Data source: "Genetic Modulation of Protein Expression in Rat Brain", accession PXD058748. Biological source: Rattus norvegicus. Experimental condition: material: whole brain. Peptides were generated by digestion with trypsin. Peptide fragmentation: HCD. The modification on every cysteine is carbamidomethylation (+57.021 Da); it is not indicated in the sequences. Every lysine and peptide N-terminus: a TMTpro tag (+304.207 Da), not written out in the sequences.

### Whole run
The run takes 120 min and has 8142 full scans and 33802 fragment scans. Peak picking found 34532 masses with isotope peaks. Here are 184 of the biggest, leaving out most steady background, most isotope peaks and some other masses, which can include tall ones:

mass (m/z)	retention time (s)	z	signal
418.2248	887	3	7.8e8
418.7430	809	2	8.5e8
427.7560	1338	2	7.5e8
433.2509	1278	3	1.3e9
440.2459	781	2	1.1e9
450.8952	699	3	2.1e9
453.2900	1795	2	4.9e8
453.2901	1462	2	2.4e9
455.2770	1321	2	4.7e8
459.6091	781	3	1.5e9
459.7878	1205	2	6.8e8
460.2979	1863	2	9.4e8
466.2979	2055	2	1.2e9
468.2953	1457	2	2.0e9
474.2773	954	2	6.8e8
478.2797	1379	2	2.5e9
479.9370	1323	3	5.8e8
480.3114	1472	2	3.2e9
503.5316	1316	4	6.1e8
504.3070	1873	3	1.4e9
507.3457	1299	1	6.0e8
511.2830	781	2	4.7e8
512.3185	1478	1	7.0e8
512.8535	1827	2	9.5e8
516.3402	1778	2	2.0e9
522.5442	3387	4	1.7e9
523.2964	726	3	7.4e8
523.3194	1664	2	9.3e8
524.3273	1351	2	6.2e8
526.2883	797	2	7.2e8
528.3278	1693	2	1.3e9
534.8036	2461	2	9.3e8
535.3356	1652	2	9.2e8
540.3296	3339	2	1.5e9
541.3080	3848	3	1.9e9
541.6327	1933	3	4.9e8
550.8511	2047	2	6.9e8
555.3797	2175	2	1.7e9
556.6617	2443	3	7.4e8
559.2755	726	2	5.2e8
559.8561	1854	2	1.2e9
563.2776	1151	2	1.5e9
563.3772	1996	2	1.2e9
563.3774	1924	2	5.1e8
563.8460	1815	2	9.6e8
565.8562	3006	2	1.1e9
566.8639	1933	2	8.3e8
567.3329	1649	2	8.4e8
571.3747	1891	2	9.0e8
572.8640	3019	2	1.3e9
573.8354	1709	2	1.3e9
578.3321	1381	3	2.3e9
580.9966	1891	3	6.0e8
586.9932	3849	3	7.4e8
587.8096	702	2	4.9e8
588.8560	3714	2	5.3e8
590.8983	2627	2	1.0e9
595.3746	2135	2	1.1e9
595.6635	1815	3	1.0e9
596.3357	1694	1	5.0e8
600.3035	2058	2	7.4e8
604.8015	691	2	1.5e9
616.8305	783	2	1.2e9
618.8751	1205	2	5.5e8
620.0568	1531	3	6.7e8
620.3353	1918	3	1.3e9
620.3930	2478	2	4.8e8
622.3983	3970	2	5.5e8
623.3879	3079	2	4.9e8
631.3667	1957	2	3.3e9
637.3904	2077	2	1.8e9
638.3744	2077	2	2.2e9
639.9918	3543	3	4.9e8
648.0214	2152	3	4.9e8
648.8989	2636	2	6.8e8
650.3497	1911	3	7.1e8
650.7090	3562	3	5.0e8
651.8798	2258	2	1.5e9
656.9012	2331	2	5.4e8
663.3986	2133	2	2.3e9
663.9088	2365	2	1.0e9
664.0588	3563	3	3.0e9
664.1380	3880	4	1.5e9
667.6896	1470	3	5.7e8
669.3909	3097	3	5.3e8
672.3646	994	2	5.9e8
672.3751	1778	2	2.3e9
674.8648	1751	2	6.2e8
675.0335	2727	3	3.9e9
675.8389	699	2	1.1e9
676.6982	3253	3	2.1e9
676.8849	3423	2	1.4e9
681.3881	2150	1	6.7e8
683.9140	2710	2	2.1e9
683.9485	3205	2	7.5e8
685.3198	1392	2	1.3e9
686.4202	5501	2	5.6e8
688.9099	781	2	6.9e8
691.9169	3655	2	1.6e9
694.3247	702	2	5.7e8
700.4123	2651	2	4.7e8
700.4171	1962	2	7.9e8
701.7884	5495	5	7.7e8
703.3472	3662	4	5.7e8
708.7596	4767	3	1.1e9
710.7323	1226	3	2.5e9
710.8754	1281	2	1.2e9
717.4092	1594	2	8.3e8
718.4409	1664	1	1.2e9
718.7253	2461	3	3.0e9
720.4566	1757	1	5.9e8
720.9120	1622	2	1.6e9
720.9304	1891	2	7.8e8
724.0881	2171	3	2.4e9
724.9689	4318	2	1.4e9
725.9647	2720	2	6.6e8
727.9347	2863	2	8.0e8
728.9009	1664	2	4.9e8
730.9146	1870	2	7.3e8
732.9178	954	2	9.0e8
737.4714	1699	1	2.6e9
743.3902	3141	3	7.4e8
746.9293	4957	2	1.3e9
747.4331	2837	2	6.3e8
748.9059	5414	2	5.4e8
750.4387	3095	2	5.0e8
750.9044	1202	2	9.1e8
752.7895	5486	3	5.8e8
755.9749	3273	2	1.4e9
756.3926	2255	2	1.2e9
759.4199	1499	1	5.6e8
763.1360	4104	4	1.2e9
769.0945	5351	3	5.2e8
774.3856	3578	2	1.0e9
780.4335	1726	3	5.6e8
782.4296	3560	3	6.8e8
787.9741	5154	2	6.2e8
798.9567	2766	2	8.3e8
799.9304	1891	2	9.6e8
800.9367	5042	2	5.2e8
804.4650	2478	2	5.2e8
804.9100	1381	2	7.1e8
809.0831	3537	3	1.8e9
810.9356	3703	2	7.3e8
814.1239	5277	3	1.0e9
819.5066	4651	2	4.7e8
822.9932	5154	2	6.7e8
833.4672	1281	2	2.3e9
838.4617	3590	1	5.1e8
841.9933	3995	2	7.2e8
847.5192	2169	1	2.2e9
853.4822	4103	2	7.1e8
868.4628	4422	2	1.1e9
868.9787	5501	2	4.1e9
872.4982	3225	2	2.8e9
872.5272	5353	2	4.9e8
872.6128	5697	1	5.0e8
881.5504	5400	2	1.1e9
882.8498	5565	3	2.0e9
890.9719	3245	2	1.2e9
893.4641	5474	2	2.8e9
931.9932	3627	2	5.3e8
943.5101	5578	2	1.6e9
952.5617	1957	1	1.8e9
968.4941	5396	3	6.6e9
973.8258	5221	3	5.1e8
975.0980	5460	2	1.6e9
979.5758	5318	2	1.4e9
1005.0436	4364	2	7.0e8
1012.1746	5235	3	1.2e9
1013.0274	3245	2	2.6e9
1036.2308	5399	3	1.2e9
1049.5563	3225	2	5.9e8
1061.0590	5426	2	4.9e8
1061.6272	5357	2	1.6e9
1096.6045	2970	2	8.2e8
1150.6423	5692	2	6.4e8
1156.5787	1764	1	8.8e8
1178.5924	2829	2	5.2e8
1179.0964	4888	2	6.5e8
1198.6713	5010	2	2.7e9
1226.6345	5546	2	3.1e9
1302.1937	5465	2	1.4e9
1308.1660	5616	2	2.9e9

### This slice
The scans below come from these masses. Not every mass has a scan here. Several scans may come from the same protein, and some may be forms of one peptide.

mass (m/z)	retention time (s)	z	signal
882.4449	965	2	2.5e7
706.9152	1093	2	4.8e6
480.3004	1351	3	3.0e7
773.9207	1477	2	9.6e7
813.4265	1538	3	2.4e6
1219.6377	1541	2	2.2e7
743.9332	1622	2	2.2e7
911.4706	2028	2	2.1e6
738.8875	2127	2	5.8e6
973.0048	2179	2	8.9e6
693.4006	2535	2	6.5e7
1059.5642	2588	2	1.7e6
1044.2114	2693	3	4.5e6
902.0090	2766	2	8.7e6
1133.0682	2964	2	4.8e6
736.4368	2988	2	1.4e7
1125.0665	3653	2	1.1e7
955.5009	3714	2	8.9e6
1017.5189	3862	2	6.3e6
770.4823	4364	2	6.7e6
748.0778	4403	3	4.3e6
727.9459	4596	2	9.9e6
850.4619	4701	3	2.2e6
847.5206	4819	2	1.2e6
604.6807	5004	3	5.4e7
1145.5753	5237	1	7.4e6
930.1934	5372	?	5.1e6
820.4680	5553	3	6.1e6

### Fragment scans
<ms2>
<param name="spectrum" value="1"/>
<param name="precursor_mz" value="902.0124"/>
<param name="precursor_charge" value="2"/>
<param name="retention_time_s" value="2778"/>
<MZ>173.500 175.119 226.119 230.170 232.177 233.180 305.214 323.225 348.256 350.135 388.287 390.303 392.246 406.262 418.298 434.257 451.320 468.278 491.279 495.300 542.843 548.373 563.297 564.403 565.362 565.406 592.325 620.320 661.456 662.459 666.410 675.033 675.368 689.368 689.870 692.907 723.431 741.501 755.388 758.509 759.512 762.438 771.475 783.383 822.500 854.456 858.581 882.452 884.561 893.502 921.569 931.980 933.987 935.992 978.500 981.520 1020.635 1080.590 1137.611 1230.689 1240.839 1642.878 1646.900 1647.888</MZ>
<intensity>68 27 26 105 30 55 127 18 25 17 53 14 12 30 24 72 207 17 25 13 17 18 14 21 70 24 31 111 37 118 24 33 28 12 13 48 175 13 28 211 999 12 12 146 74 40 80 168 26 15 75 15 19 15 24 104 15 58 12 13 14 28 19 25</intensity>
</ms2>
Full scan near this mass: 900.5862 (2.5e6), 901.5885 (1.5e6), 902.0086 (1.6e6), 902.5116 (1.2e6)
Fragment ions: y1 +K at 451.320, y2 +N at 565.362, y3 +T at 666.410, y4 +G at 723.431, y5 +V at 822.500, y6 +V at 921.569, y7 +V at 1020.635, b1 +E at 434.257, b2 +G at 491.279, b3 +E at 620.320, b4 +Y at 783.383, b5 +V at 882.452, b6 +V at 981.520, b7 +V at 1080.590, b8 +G at 1137.611, a1 at 406.262, a3 at 592.325, a4 at 755.388, a5 at 854.456, p-NH3++ at 893.502, internal GEY at 350.135, whole tag at 305.214
Putative peptide: EGEYVVVGTNK
ID confidence: 99%
Other contenders: none in contention
From: Kinesin family member 13B (Kif13b, A0ABK0LK29)

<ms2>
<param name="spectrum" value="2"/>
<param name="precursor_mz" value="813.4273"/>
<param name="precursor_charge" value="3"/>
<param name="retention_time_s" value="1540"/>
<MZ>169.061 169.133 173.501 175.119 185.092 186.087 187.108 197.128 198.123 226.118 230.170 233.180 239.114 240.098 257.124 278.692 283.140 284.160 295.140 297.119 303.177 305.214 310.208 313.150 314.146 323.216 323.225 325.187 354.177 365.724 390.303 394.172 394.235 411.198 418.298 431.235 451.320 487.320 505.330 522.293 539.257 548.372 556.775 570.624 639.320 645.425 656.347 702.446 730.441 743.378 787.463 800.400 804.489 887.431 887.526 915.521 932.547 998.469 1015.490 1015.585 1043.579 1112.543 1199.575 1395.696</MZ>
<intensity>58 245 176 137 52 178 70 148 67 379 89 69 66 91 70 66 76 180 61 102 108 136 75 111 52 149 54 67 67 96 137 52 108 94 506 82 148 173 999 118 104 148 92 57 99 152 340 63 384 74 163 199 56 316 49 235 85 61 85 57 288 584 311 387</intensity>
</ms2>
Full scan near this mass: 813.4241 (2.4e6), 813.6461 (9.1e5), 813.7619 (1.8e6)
Fragment ions: y1 +R at 175.119, y2 +Q at 303.177, y3 +Q at 431.235, y5 +PQ at 656.347, y6 +S at 743.378, y7 +G at 800.400, y8 +S at 887.431, y9 +Q at 1015.490, y10 +P at 1112.543, y10++ at 556.775, y11 +S at 1199.575, y13 +PV at 1395.696, b1 +L at 418.298, b2 +S at 505.330, b4 +PQ at 730.441, b5 +G at 787.463, b6 +Q at 915.521, b7 +Q at 1043.579, y5-NH3 at 639.320, y9-NH3 at 998.469, b2-H2O at 487.320, a1 at 390.303, a4 at 702.446, a6 at 887.526, a7 at 1015.585, internal PV-CO at 169.133, internal SP at 185.092, internal QG at 186.087, internal VS at 187.108, internal PV at 197.128, internal PQ-CO at 198.123, internal PQ at 226.118, internal QQ at 257.124, internal PQG at 283.140, internal PVS at 284.160, internal SPQ-H2O at 295.140, internal SPQ at 313.150, internal QGQ at 314.146, internal QPV at 325.187, internal QQP at 354.177, internal PQGQ at 411.198, internal PQGQQ at 539.257, whole tag at 305.214
Putative peptide: LSPQGQQPVSPQSGSPQQQR
ID confidence: 99%
Other contenders: none in contention
From: Synapsin-3 (Syn3, O70441)

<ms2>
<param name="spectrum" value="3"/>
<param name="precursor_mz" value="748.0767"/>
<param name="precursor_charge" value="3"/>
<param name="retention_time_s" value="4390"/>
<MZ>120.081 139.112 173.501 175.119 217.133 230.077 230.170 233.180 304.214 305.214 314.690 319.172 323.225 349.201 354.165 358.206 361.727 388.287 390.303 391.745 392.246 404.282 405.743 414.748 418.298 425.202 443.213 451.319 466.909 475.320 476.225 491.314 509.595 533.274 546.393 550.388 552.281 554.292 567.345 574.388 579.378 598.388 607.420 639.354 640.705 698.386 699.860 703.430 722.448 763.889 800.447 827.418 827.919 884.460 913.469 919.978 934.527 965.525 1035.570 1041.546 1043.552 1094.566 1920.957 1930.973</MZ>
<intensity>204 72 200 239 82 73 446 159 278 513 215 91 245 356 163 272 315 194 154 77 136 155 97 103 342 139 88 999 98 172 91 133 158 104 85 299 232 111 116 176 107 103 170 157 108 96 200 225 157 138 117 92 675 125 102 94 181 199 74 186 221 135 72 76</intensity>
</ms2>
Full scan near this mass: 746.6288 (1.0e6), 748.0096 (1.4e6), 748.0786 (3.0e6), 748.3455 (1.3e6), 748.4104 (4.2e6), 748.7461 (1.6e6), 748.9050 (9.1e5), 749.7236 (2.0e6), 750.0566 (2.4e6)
Fragment ions: y1 +K at 451.319, y2 +R at 607.420, y2++ at 304.214, y3 +D at 722.448, y3++ at 361.727, y5 +PD at 934.527, y6 +T at 1035.570, y8++ +EI at 639.354, y12++ at 884.460, b1 +L at 418.298, b2 +G at 475.320, b3 +V at 574.388, b4 +E at 703.430, b6 +FD at 965.525, b7 +E at 1094.566, a1 at 390.303, a3 at 546.393, F immonium at 120.081, whole tag at 305.214
Putative peptide: LGVEFDEITPDDRK
ID confidence: 99%
Other contenders: none in contention
From: Fatty acid-binding protein, adipocyte (Fabp4, P70623)

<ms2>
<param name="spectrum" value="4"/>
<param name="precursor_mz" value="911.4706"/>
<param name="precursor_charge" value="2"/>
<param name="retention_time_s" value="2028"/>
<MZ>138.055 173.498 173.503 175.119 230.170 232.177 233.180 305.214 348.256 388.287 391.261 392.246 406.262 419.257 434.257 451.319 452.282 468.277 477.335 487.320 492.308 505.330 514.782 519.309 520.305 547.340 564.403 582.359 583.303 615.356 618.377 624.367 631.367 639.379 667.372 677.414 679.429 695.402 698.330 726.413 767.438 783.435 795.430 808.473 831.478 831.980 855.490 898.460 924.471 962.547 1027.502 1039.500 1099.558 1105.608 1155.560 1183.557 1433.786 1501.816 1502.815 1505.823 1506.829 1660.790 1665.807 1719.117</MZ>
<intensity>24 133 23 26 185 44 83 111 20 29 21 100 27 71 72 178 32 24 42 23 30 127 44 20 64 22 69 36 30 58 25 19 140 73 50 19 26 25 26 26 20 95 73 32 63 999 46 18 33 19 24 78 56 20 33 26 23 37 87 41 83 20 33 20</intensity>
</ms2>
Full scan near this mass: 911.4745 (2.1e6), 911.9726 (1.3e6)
Fragment ions: y1 +K at 451.319, y2 +M at 582.359, y3 +G at 639.379, y4 +S at 726.413, y5 +G at 783.435, y6 +D at 898.460, y7 +E at 1027.502, y8 +Q at 1155.560, b1 +N at 419.257, b2 +T at 520.305, b3 +F at 667.372, b4 +Q at 795.430, b5 +E at 924.471, b6 +D at 1039.500, b8 +GS at 1183.557, a1 at 391.261, a2 at 492.308, a4 at 767.438, whole tag at 305.214
Putative peptide: NTFQEDGSGMK
ID confidence: 99%
Other contenders: none in contention
From: Sterile alpha motif domain containing 4B (Samd4b, A0A1W2Q6J6)

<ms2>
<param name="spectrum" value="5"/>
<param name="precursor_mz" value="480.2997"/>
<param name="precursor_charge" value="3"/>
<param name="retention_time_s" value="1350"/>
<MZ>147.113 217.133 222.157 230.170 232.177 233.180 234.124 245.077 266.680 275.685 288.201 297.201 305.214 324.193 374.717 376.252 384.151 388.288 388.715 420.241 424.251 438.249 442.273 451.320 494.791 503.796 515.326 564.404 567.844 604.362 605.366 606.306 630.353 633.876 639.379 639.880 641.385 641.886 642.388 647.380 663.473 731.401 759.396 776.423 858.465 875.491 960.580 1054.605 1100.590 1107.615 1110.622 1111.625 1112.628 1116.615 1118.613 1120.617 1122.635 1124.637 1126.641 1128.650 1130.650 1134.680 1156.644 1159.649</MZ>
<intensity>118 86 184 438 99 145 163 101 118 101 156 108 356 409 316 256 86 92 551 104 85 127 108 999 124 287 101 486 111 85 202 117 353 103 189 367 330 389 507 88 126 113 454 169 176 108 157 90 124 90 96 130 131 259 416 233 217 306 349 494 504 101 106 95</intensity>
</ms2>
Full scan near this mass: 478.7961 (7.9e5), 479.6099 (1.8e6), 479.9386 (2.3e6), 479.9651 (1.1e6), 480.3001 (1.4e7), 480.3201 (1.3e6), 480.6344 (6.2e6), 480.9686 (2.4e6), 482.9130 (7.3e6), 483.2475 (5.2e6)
Fragment ions: y1 +K at 451.320, y2 +I at 564.404, y3 +V at 663.473, b1 +A at 376.252, b2++ +R at 266.680, b3 +D at 647.380, b3++ at 324.193, b4 +E at 776.423, b4++ at 388.715, b5 +V at 875.491, b5++ at 438.249, b6++ +I at 494.791, b2-NH3 at 515.326, b3-NH3 at 630.353, b4-NH3 at 759.396, b5-NH3 at 858.465, whole tag at 305.214
Putative peptide: ARDEVIK
ID confidence: 99%
Other contenders: none in contention
From: Myosin-10 (Myh10, Q9JLT0)

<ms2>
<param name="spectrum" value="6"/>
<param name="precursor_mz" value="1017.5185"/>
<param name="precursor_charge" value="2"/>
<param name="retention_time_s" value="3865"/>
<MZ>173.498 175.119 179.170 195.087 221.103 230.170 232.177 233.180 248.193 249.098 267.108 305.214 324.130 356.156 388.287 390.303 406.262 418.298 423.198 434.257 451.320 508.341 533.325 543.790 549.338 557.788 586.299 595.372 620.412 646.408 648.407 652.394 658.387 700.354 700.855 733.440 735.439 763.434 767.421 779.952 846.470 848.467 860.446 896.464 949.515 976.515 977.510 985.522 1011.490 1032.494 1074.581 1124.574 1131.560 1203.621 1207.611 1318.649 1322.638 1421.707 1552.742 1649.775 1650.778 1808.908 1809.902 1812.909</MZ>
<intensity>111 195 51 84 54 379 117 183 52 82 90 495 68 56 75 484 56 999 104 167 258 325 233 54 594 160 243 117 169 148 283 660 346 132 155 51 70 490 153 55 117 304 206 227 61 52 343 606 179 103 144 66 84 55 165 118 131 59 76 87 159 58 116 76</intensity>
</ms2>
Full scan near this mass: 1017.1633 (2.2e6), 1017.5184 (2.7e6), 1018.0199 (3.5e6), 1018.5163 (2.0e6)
Fragment ions: y1 +K at 451.320, y2 +G at 508.341, y3 +S at 595.372, y4 +G at 652.394, y5 +D at 767.421, y6 +E at 896.464, y7 +D at 1011.490, y8 +L at 1124.574, b1 +I at 418.298, b2 +M at 549.338, b3 +V at 648.407, b4 +D at 763.434, y9-CH4SO at 1207.611, y10-CH4SO at 1322.638, y11-CH4SO at 1421.707, y12-CH4SO at 1552.742, b5-CH4SO at 846.470, b7-CH4SO at 1074.581, b8-CH4SO at 1203.621, b9-CH4SO at 1318.649, a1 at 390.303, a3 at 620.412, a4 at 735.439, p-CH4SO++ at 985.522, whole tag at 305.214
Putative peptide: IMVDM[+15.9949]LDEDGSGK
ID confidence: 99%
Other contenders: none in contention
From: Calpain-2 catalytic subunit (Capn2, Q07009)

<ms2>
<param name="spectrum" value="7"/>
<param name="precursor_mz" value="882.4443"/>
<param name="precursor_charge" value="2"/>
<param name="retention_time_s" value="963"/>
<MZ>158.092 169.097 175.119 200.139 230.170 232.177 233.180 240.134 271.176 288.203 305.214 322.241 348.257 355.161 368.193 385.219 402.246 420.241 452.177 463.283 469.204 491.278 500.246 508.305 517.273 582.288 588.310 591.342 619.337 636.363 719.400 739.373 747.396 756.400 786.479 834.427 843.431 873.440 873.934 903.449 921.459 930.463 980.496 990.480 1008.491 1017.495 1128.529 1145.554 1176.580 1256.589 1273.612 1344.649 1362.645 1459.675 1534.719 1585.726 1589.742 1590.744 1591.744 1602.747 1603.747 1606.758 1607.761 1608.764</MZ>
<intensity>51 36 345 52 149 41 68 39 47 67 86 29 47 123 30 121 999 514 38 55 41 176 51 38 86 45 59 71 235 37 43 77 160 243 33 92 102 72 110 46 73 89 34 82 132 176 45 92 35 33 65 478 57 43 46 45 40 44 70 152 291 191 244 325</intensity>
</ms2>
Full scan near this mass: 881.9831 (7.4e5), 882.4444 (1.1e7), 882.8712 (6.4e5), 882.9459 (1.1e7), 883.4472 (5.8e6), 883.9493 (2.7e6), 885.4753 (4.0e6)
Fragment ions: y1 +R at 175.119, y2 +L at 288.203, y3 +N at 402.246, y4 +D at 517.273, y5 +A at 588.310, y7 +PA at 756.400, y8 +S at 843.431, y9 +S at 930.463, y10 +S at 1017.495, y11 +Q at 1145.554, y12 +Q at 1273.612, y13 +A at 1344.649, b1 +D at 420.241, b2 +A at 491.278, b3 +Q at 619.337, b4 +Q at 747.396, b5 +S at 834.427, b6 +S at 921.459, b7 +S at 1008.491, b9 +PA at 1176.580, b11 +AD at 1362.645, y1-NH3 at 158.092, y2-NH3 at 271.176, y3-NH3 at 385.219, y4-NH3 at 500.246, y7-NH3 at 739.373, y11-NH3 at 1128.529, y12-NH3 at 1256.589, b6-H2O at 903.449, b7-H2O at 990.480, a2 at 463.283, a3 at 591.342, a4 at 719.400, a7 at 980.496, p-H2O++ at 873.440, p-NH3++ at 873.934, internal PA at 169.097, internal PAA at 240.134, internal PAAD at 355.161, internal PAADN at 469.204, internal PAADNL at 582.288, whole tag at 305.214
Putative peptide: DAQQSSSPAADNLR
ID confidence: 99%
Other contenders: none in contention
From: Ubiquitin conjugation factor E4 A (Ube4a, Q6P7A2)

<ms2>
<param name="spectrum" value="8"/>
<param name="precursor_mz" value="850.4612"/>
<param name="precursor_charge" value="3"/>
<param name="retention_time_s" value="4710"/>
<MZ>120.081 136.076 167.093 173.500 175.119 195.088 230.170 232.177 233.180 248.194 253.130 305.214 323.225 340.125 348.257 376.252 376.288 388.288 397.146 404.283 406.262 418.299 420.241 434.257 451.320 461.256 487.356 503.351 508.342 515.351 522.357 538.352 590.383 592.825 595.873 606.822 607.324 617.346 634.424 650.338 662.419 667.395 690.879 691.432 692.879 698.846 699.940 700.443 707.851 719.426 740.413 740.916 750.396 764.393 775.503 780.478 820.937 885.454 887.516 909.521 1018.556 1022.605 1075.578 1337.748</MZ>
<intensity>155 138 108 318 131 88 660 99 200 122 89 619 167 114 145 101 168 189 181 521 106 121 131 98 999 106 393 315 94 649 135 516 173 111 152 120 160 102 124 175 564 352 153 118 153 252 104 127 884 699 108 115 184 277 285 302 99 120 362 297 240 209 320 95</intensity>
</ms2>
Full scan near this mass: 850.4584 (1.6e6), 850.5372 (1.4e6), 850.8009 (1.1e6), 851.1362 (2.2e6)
Fragment ions: y1 +K at 451.320, y2 +S at 538.352, y3 +E at 667.395, y4 +L at 780.478, y5 +E at 909.521, y6 +L at 1022.605, y9 +SDL at 1337.748, b1 +V at 404.283, b2 +V at 503.351, b3 +S at 590.383, b4 +E at 719.426, b6 +PA at 887.516, b7 +M at 1018.556, b8 +G at 1075.578, b9++ +H at 606.822, b10++ +S at 650.338, b11++ +D at 707.851, b12++ +L at 764.393, b13++ +L at 820.937, b14++ +E at 885.454, y8-NH3++ at 617.346, b11-H2O++ at 698.846, a1 at 376.288, a4 at 691.432, internal GH-CO at 167.093, internal GH at 195.088, internal HSD at 340.125, internal GHSD at 397.146, whole tag at 305.214, b9++ M+1 at 607.324
Putative peptide: VVSEPAMGHSDLLELESK
ID confidence: 99%
Other contenders: none in contention
From: Intraflagellar transport protein 81 homolog (Ift81, P83829)

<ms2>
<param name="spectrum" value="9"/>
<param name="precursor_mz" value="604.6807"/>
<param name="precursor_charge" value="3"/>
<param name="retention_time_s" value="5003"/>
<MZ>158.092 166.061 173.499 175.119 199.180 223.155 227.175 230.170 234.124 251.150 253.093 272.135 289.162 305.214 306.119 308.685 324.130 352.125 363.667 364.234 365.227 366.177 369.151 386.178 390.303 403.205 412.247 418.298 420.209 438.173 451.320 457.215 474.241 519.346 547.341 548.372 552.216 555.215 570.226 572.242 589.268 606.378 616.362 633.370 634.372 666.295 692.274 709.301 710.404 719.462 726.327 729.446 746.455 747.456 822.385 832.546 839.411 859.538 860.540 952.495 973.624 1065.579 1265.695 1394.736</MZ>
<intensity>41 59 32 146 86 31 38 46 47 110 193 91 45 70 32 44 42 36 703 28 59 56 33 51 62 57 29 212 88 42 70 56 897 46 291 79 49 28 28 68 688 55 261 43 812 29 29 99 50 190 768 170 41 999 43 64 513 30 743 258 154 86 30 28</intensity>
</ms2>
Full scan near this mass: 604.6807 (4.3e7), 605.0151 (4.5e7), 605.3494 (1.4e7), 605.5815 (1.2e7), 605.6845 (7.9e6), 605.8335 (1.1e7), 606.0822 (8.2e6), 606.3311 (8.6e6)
Fragment ions: y1 +R at 175.119, y2 +N at 289.162, y3 +N at 403.205, y4 +A at 474.241, y5 +D at 589.268, y6 +H at 726.327, y6++ at 363.667, y7 +I at 839.411, y7++ at 420.209, y8 +I at 952.495, y9 +L at 1065.579, y11 +SL at 1265.695, y12 +E at 1394.736, b1 +L at 418.298, b2 +E at 547.341, b3 +S at 634.372, b4 +L at 747.456, b5 +L at 860.540, b6 +I at 973.624, y1-NH3 at 158.092, y2-NH3 at 272.135, y3-NH3 at 386.178, y4-NH3 at 457.215, y5-NH3 at 572.242, y6-NH3 at 709.301, y7-NH3 at 822.385, b3-H2O at 616.362, b4-H2O at 729.446, a1 at 390.303, a2 at 519.346, a3 at 606.378, a4 at 719.462, a5 at 832.546, internal LL-CO at 199.180, internal IH-CO at 223.155, internal LL at 227.175, internal IH at 251.150, internal HD at 253.093, internal HDA at 324.130, internal IIH at 364.234, internal IHD at 366.177, internal HDAN at 438.173, whole tag at 305.214
Putative peptide: LESLLIIHDANNR
ID confidence: 99%
Other contenders: none in contention
From: Sacsin (Sacs, D4A1D3)

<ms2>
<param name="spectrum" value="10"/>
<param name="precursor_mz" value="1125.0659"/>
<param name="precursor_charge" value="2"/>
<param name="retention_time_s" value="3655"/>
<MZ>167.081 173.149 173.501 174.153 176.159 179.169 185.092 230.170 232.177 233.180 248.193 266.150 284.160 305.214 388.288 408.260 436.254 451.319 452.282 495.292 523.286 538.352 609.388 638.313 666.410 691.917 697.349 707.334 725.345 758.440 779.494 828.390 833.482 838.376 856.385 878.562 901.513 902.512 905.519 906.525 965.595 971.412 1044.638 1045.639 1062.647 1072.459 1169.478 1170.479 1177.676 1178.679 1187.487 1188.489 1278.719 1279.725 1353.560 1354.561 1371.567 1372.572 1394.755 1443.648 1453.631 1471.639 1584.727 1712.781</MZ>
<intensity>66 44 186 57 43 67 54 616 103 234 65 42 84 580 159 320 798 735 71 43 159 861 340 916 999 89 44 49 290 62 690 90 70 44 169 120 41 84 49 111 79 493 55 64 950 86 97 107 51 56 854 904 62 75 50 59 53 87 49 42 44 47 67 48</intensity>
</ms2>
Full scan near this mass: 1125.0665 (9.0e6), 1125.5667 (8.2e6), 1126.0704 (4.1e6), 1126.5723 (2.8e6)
Fragment ions: y1 +K at 451.319, y2 +S at 538.352, y3 +A at 609.388, y4 +G at 666.410, y5 +L at 779.494, y6 +V at 878.562, y7 +S at 965.595, y8 +P at 1062.647, y9 +D at 1177.676, y10 +T at 1278.719, b1 +M at 436.254, b2 +S at 523.286, b3 +D at 638.313, b4 +S at 725.345, b5 +M at 856.385, b6 +D at 971.412, b7 +T at 1072.459, b8 +D at 1187.487, b10 +PS at 1371.567, y8-H2O at 1044.638, b4-H2O at 707.334, b5-H2O at 838.376, b8-H2O at 1169.478, b10-H2O at 1353.560, a1 at 408.260, a2 at 495.292, a4 at 697.349, a5 at 828.390, internal PS-H2O at 167.081, internal PS at 185.092, internal PSV-H2O at 266.150, internal PSV at 284.160, whole tag at 305.214, y8-H2O M+1 at 1045.639, b8-H2O M+1 at 1170.479, y9 M+1 at 1178.679, b8 M+1 at 1188.489, y10 M+1 at 1279.725, b10-H2O M+1 at 1354.561, b10 M+1 at 1372.572
Putative peptide: MSDSMDTDPSVLGASK
ID confidence: 99%
Other contenders: none in contention
From: Ras-related protein Rab-3B (Rab3b, Q63941)

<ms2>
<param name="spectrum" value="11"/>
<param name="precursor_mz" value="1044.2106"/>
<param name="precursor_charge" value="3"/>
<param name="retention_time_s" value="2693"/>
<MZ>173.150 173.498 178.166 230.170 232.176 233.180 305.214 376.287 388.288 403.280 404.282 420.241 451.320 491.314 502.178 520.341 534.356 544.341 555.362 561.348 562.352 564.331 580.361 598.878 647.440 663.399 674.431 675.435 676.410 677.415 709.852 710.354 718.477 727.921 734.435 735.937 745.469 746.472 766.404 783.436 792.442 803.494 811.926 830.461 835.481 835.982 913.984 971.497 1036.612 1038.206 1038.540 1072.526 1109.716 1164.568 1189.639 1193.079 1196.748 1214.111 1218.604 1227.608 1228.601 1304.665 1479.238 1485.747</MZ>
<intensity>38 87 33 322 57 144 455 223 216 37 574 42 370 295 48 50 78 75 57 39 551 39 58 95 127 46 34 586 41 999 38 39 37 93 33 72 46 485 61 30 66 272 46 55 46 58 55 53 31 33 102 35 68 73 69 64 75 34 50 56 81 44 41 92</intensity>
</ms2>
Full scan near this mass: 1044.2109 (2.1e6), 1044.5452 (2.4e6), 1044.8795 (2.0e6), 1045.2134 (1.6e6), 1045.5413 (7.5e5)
Fragment ions: y1 +K at 451.320, y2 +E at 580.361, y3 +P at 677.415, y4 +K at 1109.716, y4++ at 555.362, y5 +S at 1196.748, y5++ at 598.878, y6++ +E at 663.399, y7++ +E at 727.921, y8++ +E at 792.442, y10++ +EN at 913.984, y11++ +D at 971.497, y13++ +SD at 1072.526, y15++ +PS at 1164.568, y16++ +G at 1193.079, y17++ +A at 1228.601, b1 +V at 404.282, b2 +S at 491.314, b3 +A at 562.352, b4 +L at 675.435, b5 +A at 746.472, b6 +G at 803.494, b10 at 1189.639, b11 +D at 1304.665, b18++ at 1227.608, y8-H2O++ at 783.436, b3-H2O at 544.341, b18-H2O++ at 1218.604, a1 at 376.287, a3 at 534.356, a4 at 647.440, a5 at 718.477, p-H2O+++ at 1038.206, p-NH3+++ at 1038.540, internal ENEE at 502.178, internal SK at 520.341, whole tag at 305.214
Putative peptide: VSALAGPSSDDENEEESKPEK
ID confidence: 99%
Other contenders: none in contention
From: E3 ubiquitin-protein ligase (Hectd1, D3ZLS5)

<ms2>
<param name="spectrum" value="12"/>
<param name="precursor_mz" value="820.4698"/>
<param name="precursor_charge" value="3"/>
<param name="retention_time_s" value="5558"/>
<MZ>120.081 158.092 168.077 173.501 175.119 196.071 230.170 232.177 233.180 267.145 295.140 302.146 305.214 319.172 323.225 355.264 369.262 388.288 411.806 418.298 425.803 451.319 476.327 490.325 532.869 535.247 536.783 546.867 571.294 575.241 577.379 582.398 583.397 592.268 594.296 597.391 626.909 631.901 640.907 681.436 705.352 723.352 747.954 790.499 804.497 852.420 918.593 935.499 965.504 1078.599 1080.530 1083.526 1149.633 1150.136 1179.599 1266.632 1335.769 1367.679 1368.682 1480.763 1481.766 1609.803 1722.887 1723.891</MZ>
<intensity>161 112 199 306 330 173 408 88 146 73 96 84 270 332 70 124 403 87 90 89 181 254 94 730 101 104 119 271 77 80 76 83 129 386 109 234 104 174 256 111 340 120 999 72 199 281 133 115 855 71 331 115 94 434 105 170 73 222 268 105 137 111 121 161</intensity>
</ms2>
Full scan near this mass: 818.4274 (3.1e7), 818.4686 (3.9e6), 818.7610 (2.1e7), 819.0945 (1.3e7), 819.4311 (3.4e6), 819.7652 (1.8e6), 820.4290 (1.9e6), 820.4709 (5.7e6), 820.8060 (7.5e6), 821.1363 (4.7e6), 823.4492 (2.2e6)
Fragment ions: y1 +R at 175.119, y3 +SG at 319.172, y5 +SE at 535.247, y6 +G at 592.268, y7 +L at 705.352, y8 +F at 852.420, y9 +L at 965.504, y10 +D at 1080.530, y11 +V at 1179.599, y12 +S at 1266.632, y13 +T at 1367.679, y14 +I at 1480.763, y15 +E at 1609.803, y16 +I at 1722.887, b1++ +K at 369.262, b2++ +I at 425.803, b3++ +E at 490.325, b4++ +I at 546.867, b5++ +T at 597.391, b6++ +S at 640.907, b8++ +VD at 747.954, b9++ +L at 804.497, y1-NH3 at 158.092, y3-NH3 at 302.146, y6-NH3 at 575.241, b6-H2O++ at 631.901, b7-H2O++ at 681.436, F immonium at 120.081, whole tag at 305.214, y13 M+1 at 1368.682, y14 M+1 at 1481.766, y16 M+1 at 1723.891
Putative peptide: KIEITSVDLFLGSESGR
ID confidence: 99%
Other contenders: none in contention
From: Trafficking protein particle complex subunit 11 (Trappc11, D3ZHI8)

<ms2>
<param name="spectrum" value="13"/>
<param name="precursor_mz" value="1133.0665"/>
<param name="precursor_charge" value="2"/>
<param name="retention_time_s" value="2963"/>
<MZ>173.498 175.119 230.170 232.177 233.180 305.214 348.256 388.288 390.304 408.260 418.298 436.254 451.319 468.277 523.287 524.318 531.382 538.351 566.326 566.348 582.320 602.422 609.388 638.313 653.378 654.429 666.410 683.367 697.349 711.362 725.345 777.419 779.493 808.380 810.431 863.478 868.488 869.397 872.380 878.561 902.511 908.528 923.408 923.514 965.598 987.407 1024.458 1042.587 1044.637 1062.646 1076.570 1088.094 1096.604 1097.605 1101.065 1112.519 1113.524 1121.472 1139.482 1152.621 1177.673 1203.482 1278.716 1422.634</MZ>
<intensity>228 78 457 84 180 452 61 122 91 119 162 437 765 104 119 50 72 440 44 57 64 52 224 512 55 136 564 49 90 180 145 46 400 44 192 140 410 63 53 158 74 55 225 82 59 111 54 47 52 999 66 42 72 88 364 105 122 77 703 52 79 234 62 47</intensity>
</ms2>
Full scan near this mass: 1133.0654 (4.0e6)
Compared with scan 10, this peptide measures about 16.00 Da heavier. Recurring here: scan 10's y3, y4, y5, y6, y7, y8, y9 and y10. Shifted by that mass: that scan's b5 to 872.380, b6 to 987.407, b8 to 1203.482.
Fragment ions: y1 +K at 451.319, y2 +S at 538.351, y3 +A at 609.388, y4 +G at 666.410, y5 +L at 779.493, y6 +V at 878.561, y7 +S at 965.598, y8 +P at 1062.646, y9 +D at 1177.673, y10 +T at 1278.716, b1 +M at 436.254, b2 +S at 523.287, b3 +D at 638.313, b4 +S at 725.345, b5 +M[+15.9949] at 872.380, b6 +D at 987.407, b8 +TD at 1203.482, y8-H2O at 1044.637, b5-CH4SO at 808.380, b6-CH4SO at 923.408, b7-CH4SO at 1024.458, b8-CH4SO at 1139.482, b11-CH4SO at 1422.634, a1 at 408.260, a4 at 697.349, p-CH4SO++ at 1101.065, whole tag at 305.214
Putative peptide: MSDSM[+15.9949]DTDPSVLGASK
ID confidence: 99%
Other contenders: none in contention
From: Ras-related protein Rab-3B (Rab3b, Q63941)

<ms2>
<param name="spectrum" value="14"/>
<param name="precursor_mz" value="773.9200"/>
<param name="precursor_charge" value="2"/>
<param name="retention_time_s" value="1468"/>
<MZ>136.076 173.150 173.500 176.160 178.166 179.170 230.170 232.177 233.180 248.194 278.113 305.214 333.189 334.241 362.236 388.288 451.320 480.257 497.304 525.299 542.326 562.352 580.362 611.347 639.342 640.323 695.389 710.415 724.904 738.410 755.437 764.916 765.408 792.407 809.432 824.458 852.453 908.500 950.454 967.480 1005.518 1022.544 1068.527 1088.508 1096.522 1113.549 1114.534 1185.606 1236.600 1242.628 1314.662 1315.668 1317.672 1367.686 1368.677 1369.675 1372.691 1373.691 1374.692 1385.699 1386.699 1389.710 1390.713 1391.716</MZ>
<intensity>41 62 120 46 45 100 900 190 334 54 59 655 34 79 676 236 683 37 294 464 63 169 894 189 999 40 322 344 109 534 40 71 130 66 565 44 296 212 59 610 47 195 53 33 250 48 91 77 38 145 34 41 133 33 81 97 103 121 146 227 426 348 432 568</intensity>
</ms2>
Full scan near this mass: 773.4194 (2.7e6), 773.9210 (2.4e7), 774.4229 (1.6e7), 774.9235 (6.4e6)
Fragment ions: y1 +K at 451.320, y2 +E at 580.362, y3 +D at 695.389, y4 +N at 809.432, y5 +V at 908.500, y6 +N at 1022.544, y7 +Y at 1185.606, b1 +G at 362.236, b2 +Y at 525.299, b3 +N at 639.342, b4 +V at 738.410, b5 +N at 852.453, b6 +D at 967.480, b7 +E at 1096.522, y2-H2O at 562.352, y4-NH3 at 792.407, y6-NH3 at 1005.518, b6-NH3 at 950.454, a1 at 334.241, a2 at 497.304, a3 at 611.347, a4 at 710.415, a5 at 824.458, a7 at 1068.527, p-H2O++ at 764.916, p-NH3++ at 765.408, internal YN at 278.113, Y immonium at 136.076, whole tag at 305.214
Putative peptide: GYNVNDEK
ID confidence: 99%
Other contenders: none in contention
From: Brain abundant, membrane attached signal protein 1 (Basp1, A0ABK0LPS0)

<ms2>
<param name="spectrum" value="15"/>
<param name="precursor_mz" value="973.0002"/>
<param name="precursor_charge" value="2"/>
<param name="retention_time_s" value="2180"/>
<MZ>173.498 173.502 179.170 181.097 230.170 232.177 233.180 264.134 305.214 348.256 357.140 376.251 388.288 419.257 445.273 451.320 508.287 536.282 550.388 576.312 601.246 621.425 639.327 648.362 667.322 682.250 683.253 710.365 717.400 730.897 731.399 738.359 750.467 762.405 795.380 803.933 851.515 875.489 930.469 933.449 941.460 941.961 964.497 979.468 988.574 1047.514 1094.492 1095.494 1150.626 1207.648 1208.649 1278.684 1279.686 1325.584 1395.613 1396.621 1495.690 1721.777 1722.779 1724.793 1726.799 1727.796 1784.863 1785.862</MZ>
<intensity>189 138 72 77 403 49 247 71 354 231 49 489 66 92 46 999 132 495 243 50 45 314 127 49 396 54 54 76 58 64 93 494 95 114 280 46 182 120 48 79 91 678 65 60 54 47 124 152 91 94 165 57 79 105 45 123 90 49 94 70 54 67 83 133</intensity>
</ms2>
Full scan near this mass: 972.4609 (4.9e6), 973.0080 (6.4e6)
Fragment ions: y1 +K at 451.320, y2 +V at 550.388, y3 +A at 621.425, y4 +E at 750.467, y5 +T at 851.515, y8 +PSD at 1150.626, y9 +G at 1207.648, y10 +A at 1278.684, b1 +A at 376.251, b2 +C at 536.282, b3 +M at 667.322, b4 +A at 738.359, b5 +G at 795.380, b7 +PS at 979.468, b8 +D at 1094.492, b11 +TEA at 1395.613, a1 at 348.256, a2 at 508.287, a3 at 639.327, a4 at 710.365, p-NH3++ at 964.497, internal GPSD at 357.140, internal PSDTEA at 601.246, whole tag at 305.214, b8 M+1 at 1095.494, y10 M+1 at 1279.686
Putative peptide: ACMAGPSDTEAVK
ID confidence: 99%
Other contenders: none in contention
From: Kinectin 1 (Ktn1, A0A8I6A4W2)

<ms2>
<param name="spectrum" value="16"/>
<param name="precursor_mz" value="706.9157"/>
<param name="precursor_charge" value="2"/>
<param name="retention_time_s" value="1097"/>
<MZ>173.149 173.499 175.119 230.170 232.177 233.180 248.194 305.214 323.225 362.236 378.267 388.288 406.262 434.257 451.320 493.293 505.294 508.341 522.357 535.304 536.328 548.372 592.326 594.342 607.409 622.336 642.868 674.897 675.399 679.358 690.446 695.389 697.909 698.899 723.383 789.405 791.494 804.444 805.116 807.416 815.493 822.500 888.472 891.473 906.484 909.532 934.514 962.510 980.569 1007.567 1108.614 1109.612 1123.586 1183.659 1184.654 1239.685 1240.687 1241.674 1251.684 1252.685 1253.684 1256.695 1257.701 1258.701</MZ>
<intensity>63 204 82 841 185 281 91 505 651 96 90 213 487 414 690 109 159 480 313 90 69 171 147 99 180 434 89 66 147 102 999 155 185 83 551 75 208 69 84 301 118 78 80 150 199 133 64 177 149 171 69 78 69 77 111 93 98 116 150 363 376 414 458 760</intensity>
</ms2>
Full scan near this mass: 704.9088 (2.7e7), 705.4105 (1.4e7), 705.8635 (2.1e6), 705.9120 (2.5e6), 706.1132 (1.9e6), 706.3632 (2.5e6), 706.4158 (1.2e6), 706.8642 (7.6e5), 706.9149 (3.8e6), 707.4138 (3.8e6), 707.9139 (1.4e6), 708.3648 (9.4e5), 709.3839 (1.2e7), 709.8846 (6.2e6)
Fragment ions: y1 +K at 451.320, y2 +A at 522.357, y4 +PA at 690.446, y5 +T at 791.494, y7 +SE at 1007.567, b1 +T at 406.262, b2 +S at 493.293, b3 +E at 622.336, b4 +T at 723.383, b6 +PA at 891.473, b7 +A at 962.510, a1 at 378.267, a3 at 594.342, a4 at 695.389, a7 at 934.514, p-H2O++ at 697.909, whole tag at 305.214
Putative peptide: TSETPAAK
ID confidence: 99%
Other contenders: none in contention
From: General transcription factor IIF subunit 1 (Gtf2f1, Q6AY96)

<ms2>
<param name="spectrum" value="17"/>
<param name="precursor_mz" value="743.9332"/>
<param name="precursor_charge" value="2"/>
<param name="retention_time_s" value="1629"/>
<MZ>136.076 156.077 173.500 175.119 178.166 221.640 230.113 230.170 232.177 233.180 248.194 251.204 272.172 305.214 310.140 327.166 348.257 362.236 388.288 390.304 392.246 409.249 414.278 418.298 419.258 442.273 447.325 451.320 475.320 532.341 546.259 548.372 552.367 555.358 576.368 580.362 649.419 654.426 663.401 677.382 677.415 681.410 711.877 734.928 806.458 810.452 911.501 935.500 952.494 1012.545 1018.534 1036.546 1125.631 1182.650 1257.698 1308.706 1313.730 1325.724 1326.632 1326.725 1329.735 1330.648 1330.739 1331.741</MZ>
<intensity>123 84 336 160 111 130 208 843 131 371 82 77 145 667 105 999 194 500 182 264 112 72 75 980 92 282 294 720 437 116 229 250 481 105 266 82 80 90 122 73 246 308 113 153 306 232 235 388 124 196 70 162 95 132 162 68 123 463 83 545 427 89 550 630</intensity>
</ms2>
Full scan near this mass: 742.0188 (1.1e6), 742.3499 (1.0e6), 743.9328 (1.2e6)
Fragment ions: y1 +K at 451.320, y2 +T at 552.367, y3 +E at 681.410, y4 +E at 810.452, y5 +T at 911.501, y6 +T at 1012.545, y7 +L at 1125.631, b1 +G at 362.236, b2 +L at 475.320, b3 +T at 576.368, b4 +T at 677.415, b5 +E at 806.458, b6 +E at 935.500, b7 +T at 1036.546, y3-H2O at 663.401, b7-H2O at 1018.534, a2 at 447.325, a3 at 548.372, a4 at 649.419, p-H2O++ at 734.928, whole tag at 305.214
Putative peptide: GLTTEETK
ID confidence: 99%
Other contenders: none in contention
From: Putative monooxygenase p33MONOX (P33monox, Q5U2R6)

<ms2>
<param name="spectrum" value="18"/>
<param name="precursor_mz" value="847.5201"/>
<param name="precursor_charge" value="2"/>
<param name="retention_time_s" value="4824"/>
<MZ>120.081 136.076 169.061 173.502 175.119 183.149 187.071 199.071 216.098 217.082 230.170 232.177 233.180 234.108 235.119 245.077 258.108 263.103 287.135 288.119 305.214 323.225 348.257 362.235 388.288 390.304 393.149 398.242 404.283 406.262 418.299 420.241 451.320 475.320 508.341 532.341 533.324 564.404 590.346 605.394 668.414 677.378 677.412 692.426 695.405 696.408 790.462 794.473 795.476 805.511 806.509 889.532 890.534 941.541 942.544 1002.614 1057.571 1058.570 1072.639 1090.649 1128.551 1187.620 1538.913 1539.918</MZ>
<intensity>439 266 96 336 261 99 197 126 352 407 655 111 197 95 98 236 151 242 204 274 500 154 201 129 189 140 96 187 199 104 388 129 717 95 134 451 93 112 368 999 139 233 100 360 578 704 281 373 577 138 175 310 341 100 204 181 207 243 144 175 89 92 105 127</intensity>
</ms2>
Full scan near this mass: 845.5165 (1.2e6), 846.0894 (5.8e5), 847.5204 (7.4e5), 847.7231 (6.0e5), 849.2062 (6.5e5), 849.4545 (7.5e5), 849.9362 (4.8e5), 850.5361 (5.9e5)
Fragment ions: y1 +K at 451.320, y2 +G at 508.341, y3 +P at 605.394, y4 +S at 692.426, y5 +L at 805.511, b1 +G at 362.235, b2 +L at 475.320, b3 +D at 590.346, b4 +S at 677.378, b5 +L at 790.462, b6 +V at 889.532, b7 +L at 1002.614, whole tag at 305.214, b6 M+1 at 890.534
Putative peptide: GLDSLVLSPGK
ID confidence: 99%
Other contenders: none in contention
From: Inactive ADP-ribosyltransferase ARH2 (Adprhl1, Q5XIB3)

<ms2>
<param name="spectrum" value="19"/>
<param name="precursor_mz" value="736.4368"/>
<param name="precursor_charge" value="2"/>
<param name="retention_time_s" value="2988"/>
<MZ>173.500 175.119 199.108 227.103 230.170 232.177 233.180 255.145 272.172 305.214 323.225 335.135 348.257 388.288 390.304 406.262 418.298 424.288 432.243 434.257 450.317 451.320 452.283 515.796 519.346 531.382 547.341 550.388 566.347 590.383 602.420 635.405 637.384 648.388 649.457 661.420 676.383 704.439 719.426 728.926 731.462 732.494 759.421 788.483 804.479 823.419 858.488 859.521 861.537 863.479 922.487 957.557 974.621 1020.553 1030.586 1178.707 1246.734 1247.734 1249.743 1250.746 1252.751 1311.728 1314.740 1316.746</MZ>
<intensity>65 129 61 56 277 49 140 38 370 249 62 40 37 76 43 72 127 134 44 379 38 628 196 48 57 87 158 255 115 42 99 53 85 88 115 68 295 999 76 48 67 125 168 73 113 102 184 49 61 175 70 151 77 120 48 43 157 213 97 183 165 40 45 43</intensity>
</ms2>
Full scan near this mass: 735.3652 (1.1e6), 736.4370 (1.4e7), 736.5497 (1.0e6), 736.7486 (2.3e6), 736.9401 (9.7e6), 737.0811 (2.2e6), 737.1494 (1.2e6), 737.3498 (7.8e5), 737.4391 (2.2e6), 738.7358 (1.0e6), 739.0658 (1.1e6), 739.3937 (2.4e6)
Fragment ions: y1 +K at 451.320, y2 +V at 550.388, y3 +V at 649.457, b1 +E at 434.257, b2 +L at 547.341, b3 +E at 676.383, b4 +M[+15.9949] at 823.419, b5 +V at 922.487, y4-CH4SO at 732.494, y5-CH4SO at 861.537, y6-CH4SO at 974.621, b4-CH4SO at 759.421, b5-CH4SO at 858.488, b6-CH4SO at 957.557, a1 at 406.262, a2 at 519.346, a3 at 648.388, p-CH4SO++ at 704.439, whole tag at 305.214
Putative peptide: ELEM[+15.9949]VVK
ID confidence: 99%
Other contenders: none in contention
From: Ephexin-1 (Ngef, Q5BKC9)

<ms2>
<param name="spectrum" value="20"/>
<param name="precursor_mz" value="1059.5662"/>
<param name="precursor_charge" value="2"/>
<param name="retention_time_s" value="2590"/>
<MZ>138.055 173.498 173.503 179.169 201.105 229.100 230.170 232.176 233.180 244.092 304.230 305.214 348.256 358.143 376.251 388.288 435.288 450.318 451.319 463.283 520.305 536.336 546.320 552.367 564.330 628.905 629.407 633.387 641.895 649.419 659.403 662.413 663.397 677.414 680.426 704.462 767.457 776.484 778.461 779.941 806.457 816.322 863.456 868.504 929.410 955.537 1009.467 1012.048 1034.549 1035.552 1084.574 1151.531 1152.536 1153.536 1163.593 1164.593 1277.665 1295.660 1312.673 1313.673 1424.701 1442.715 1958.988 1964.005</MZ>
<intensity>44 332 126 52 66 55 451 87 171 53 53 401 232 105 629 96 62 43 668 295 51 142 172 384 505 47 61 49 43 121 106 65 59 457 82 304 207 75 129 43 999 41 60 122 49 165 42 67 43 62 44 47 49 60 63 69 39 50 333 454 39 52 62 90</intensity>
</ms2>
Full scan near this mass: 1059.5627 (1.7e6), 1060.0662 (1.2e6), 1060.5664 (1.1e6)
Fragment ions: y1 +K at 451.319, y2 +T at 552.367, y3 +Q at 680.426, y4 +S at 767.457, y5 +T at 868.504, y6 +S at 955.537, y7 +E at 1084.574, y9 +PM at 1312.673, b1 +A at 376.251, b2 +S at 463.283, b3 +T at 564.330, b4 +L at 677.414, b5 +E at 806.457, b7 +PM at 1034.549, b8 +E at 1163.593, y3-H2O at 662.413, y3-NH3 at 663.397, y10-NH3 at 1424.701, b3-H2O at 546.320, b4-H2O at 659.403, a1 at 348.256, a2 at 435.288, a3 at 536.336, a4 at 649.419, a5 at 778.461, internal PM-CO at 201.105, internal PM at 229.100, internal EPM at 358.143, whole tag at 305.214, b8 M+1 at 1164.593, y9 M+1 at 1313.673
Putative peptide: ASTLEPMESTSQTK
ID confidence: 99%
Other contenders: none in contention
From: Isoform 2 of Voltage-gated potassium channel KCNC2 (Kcnc2, P22462-2)

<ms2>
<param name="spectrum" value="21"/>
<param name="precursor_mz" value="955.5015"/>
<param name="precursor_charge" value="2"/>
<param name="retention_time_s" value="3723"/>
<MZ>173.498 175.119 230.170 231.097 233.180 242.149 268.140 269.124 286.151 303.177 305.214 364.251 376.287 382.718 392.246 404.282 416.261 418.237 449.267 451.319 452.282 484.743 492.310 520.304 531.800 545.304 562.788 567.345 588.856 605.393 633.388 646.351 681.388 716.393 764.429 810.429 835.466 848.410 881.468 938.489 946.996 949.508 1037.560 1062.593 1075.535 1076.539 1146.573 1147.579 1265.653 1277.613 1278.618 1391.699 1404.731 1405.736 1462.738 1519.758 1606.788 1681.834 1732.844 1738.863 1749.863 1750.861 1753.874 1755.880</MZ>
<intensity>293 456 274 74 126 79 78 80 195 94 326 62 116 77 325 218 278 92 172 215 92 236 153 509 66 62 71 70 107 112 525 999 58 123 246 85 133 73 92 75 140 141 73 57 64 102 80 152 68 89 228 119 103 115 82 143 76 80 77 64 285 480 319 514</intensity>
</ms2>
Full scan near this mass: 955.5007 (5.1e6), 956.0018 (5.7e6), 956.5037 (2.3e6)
Fragment ions: y1 +R at 175.119, y2 +Q at 303.177, y3 +I at 416.261, y4 +E at 545.304, y5 +T at 646.351, y7 +SD at 848.410, y9 +NL at 1075.535, y10 +A at 1146.573, y11 +M at 1277.613, b1 +S at 392.246, b2 +G at 449.267, b3 +A at 520.304, b4 +I at 633.388, b5 +M at 764.429, b6 +A at 835.466, b7 +N at 949.508, b8 +L at 1062.593, y2-NH3 at 286.151, a1 at 364.251, a3 at 492.310, a4 at 605.393, p-NH3++ at 946.996, internal TE at 231.097, internal IQ at 242.149, whole tag at 305.214
Putative peptide: SGAIMANLSDTEIQR
ID confidence: 99%
Other contenders: none in contention
From: Liprin-alpha-3 (Ppfia3, Q91Z79)

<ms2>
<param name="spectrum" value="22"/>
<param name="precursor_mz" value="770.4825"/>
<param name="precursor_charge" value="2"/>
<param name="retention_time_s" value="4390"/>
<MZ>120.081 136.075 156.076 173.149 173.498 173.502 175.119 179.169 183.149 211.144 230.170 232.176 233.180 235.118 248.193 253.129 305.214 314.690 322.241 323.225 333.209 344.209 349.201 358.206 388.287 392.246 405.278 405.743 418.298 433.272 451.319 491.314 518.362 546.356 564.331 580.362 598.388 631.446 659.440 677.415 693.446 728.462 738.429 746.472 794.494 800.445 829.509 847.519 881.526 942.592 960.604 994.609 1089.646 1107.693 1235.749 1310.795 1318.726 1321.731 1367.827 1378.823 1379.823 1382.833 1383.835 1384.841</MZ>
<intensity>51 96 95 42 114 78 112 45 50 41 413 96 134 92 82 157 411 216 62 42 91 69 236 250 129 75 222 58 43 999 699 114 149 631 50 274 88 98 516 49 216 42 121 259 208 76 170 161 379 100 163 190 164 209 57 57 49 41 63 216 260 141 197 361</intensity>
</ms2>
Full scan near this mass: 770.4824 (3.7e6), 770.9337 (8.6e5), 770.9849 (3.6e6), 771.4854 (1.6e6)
Fragment ions: y1 +K at 451.319, y2 +E at 580.362, y3 +L at 693.446, y4 +T at 794.494, y5 +S at 881.526, y6 +L at 994.609, y7 +L at 1107.693, b1 +Q at 433.272, b2 +L at 546.356, b3 +L at 659.440, b4 +S at 746.472, b5 +T at 847.519, b6 +L at 960.604, b7 +E at 1089.646, b4-H2O at 728.462, b5-H2O at 829.509, b6-H2O at 942.592, a1 at 405.278, a2 at 518.362, a3 at 631.446, whole tag at 305.214
Putative peptide: QLLSTLEK
ID confidence: 99%
Other contenders: none in contention
From: Myosin heavy chain 14 (Myh14, F1LNF0)

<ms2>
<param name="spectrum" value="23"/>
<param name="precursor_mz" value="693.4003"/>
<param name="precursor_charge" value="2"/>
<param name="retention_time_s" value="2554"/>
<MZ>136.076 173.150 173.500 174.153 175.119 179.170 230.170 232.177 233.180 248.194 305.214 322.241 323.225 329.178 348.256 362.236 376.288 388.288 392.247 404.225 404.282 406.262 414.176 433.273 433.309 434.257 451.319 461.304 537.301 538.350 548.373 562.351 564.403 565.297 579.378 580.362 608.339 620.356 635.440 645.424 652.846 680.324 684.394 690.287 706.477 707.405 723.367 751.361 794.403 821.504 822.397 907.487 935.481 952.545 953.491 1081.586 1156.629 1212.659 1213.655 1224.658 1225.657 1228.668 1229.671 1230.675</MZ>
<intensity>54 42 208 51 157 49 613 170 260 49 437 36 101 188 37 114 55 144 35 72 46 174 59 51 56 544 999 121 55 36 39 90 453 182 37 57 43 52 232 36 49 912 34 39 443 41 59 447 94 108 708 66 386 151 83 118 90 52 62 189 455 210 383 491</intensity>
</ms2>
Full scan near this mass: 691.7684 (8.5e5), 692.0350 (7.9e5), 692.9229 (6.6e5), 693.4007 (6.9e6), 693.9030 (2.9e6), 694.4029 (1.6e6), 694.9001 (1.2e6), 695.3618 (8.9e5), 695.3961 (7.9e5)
Fragment ions: y1 +K at 451.319, y2 +L at 564.403, y3 +A at 635.440, y4 +A at 706.477, y5 +D at 821.504, y6 +M at 952.545, b1 +E at 434.257, b2 +M at 565.297, b3 +D at 680.324, b4 +A at 751.361, b5 +A at 822.397, b6 +L at 935.481, y1-H2O at 433.309, a1 at 406.262, a2 at 537.301, a4 at 723.367, a5 at 794.403, a6 at 907.487, p-H2O++ at 684.394, whole tag at 305.214
Putative peptide: EMDAALK
ID confidence: 99%
Other contenders: none in contention
From: Inter-alpha-trypsin inhibitor heavy chain H3 (Itih3, Q63416)

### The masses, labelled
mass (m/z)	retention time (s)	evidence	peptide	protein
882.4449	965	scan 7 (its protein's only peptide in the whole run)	DAQQSSSPAADNLR	Ube4a (rests on one peptide)
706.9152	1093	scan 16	TSETPAAK	Gtf2f1
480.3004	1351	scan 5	ARDEVIK	Myh10
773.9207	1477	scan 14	GYNVNDEK	Basp1
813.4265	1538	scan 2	LSPQGQQPVSPQSGSPQQQR	Syn3
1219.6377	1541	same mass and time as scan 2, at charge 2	LSPQGQQPVSPQSGSPQQQR	Syn3
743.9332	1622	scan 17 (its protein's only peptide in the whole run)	GLTTEETK	P33monox (rests on one peptide)
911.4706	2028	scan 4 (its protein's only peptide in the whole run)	NTFQEDGSGMK	Samd4b (rests on one peptide)
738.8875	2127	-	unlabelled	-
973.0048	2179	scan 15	ACMAGPSDTEAVK	Ktn1
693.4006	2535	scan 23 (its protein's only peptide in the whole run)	EMDAALK	Itih3 (rests on one peptide)
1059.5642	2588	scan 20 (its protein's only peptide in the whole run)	ASTLEPMESTSQTK	Kcnc2 (rests on one peptide)
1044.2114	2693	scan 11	VSALAGPSSDDENEEESKPEK	Hectd1
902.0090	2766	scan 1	EGEYVVVGTNK	Kif13b
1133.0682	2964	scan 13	MSDSM[+15.9949]DTDPSVLGASK	Rab3b
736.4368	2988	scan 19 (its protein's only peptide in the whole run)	ELEM[+15.9949]VVK	Ngef (rests on one peptide)
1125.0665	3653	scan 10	MSDSMDTDPSVLGASK	Rab3b
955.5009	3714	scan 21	SGAIMANLSDTEIQR	Ppfia3
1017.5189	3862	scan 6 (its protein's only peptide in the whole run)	IMVDM[+15.9949]LDEDGSGK	Capn2 (rests on one peptide)
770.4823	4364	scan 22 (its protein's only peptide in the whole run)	QLLSTLEK	Myh14 (rests on one peptide)
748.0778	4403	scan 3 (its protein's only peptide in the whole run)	LGVEFDEITPDDRK	Fabp4 (rests on one peptide)
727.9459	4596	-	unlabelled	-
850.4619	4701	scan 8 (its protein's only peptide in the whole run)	VVSEPAMGHSDLLELESK	Ift81 (rests on one peptide)
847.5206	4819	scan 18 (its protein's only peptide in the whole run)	GLDSLVLSPGK	Adprhl1 (rests on one peptide)
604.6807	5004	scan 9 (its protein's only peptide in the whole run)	LESLLIIHDANNR	Sacs (rests on one peptide)
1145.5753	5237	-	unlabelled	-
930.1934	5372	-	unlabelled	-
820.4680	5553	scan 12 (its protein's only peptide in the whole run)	KIEITSVDLFLGSESGR	Trappc11 (rests on one peptide)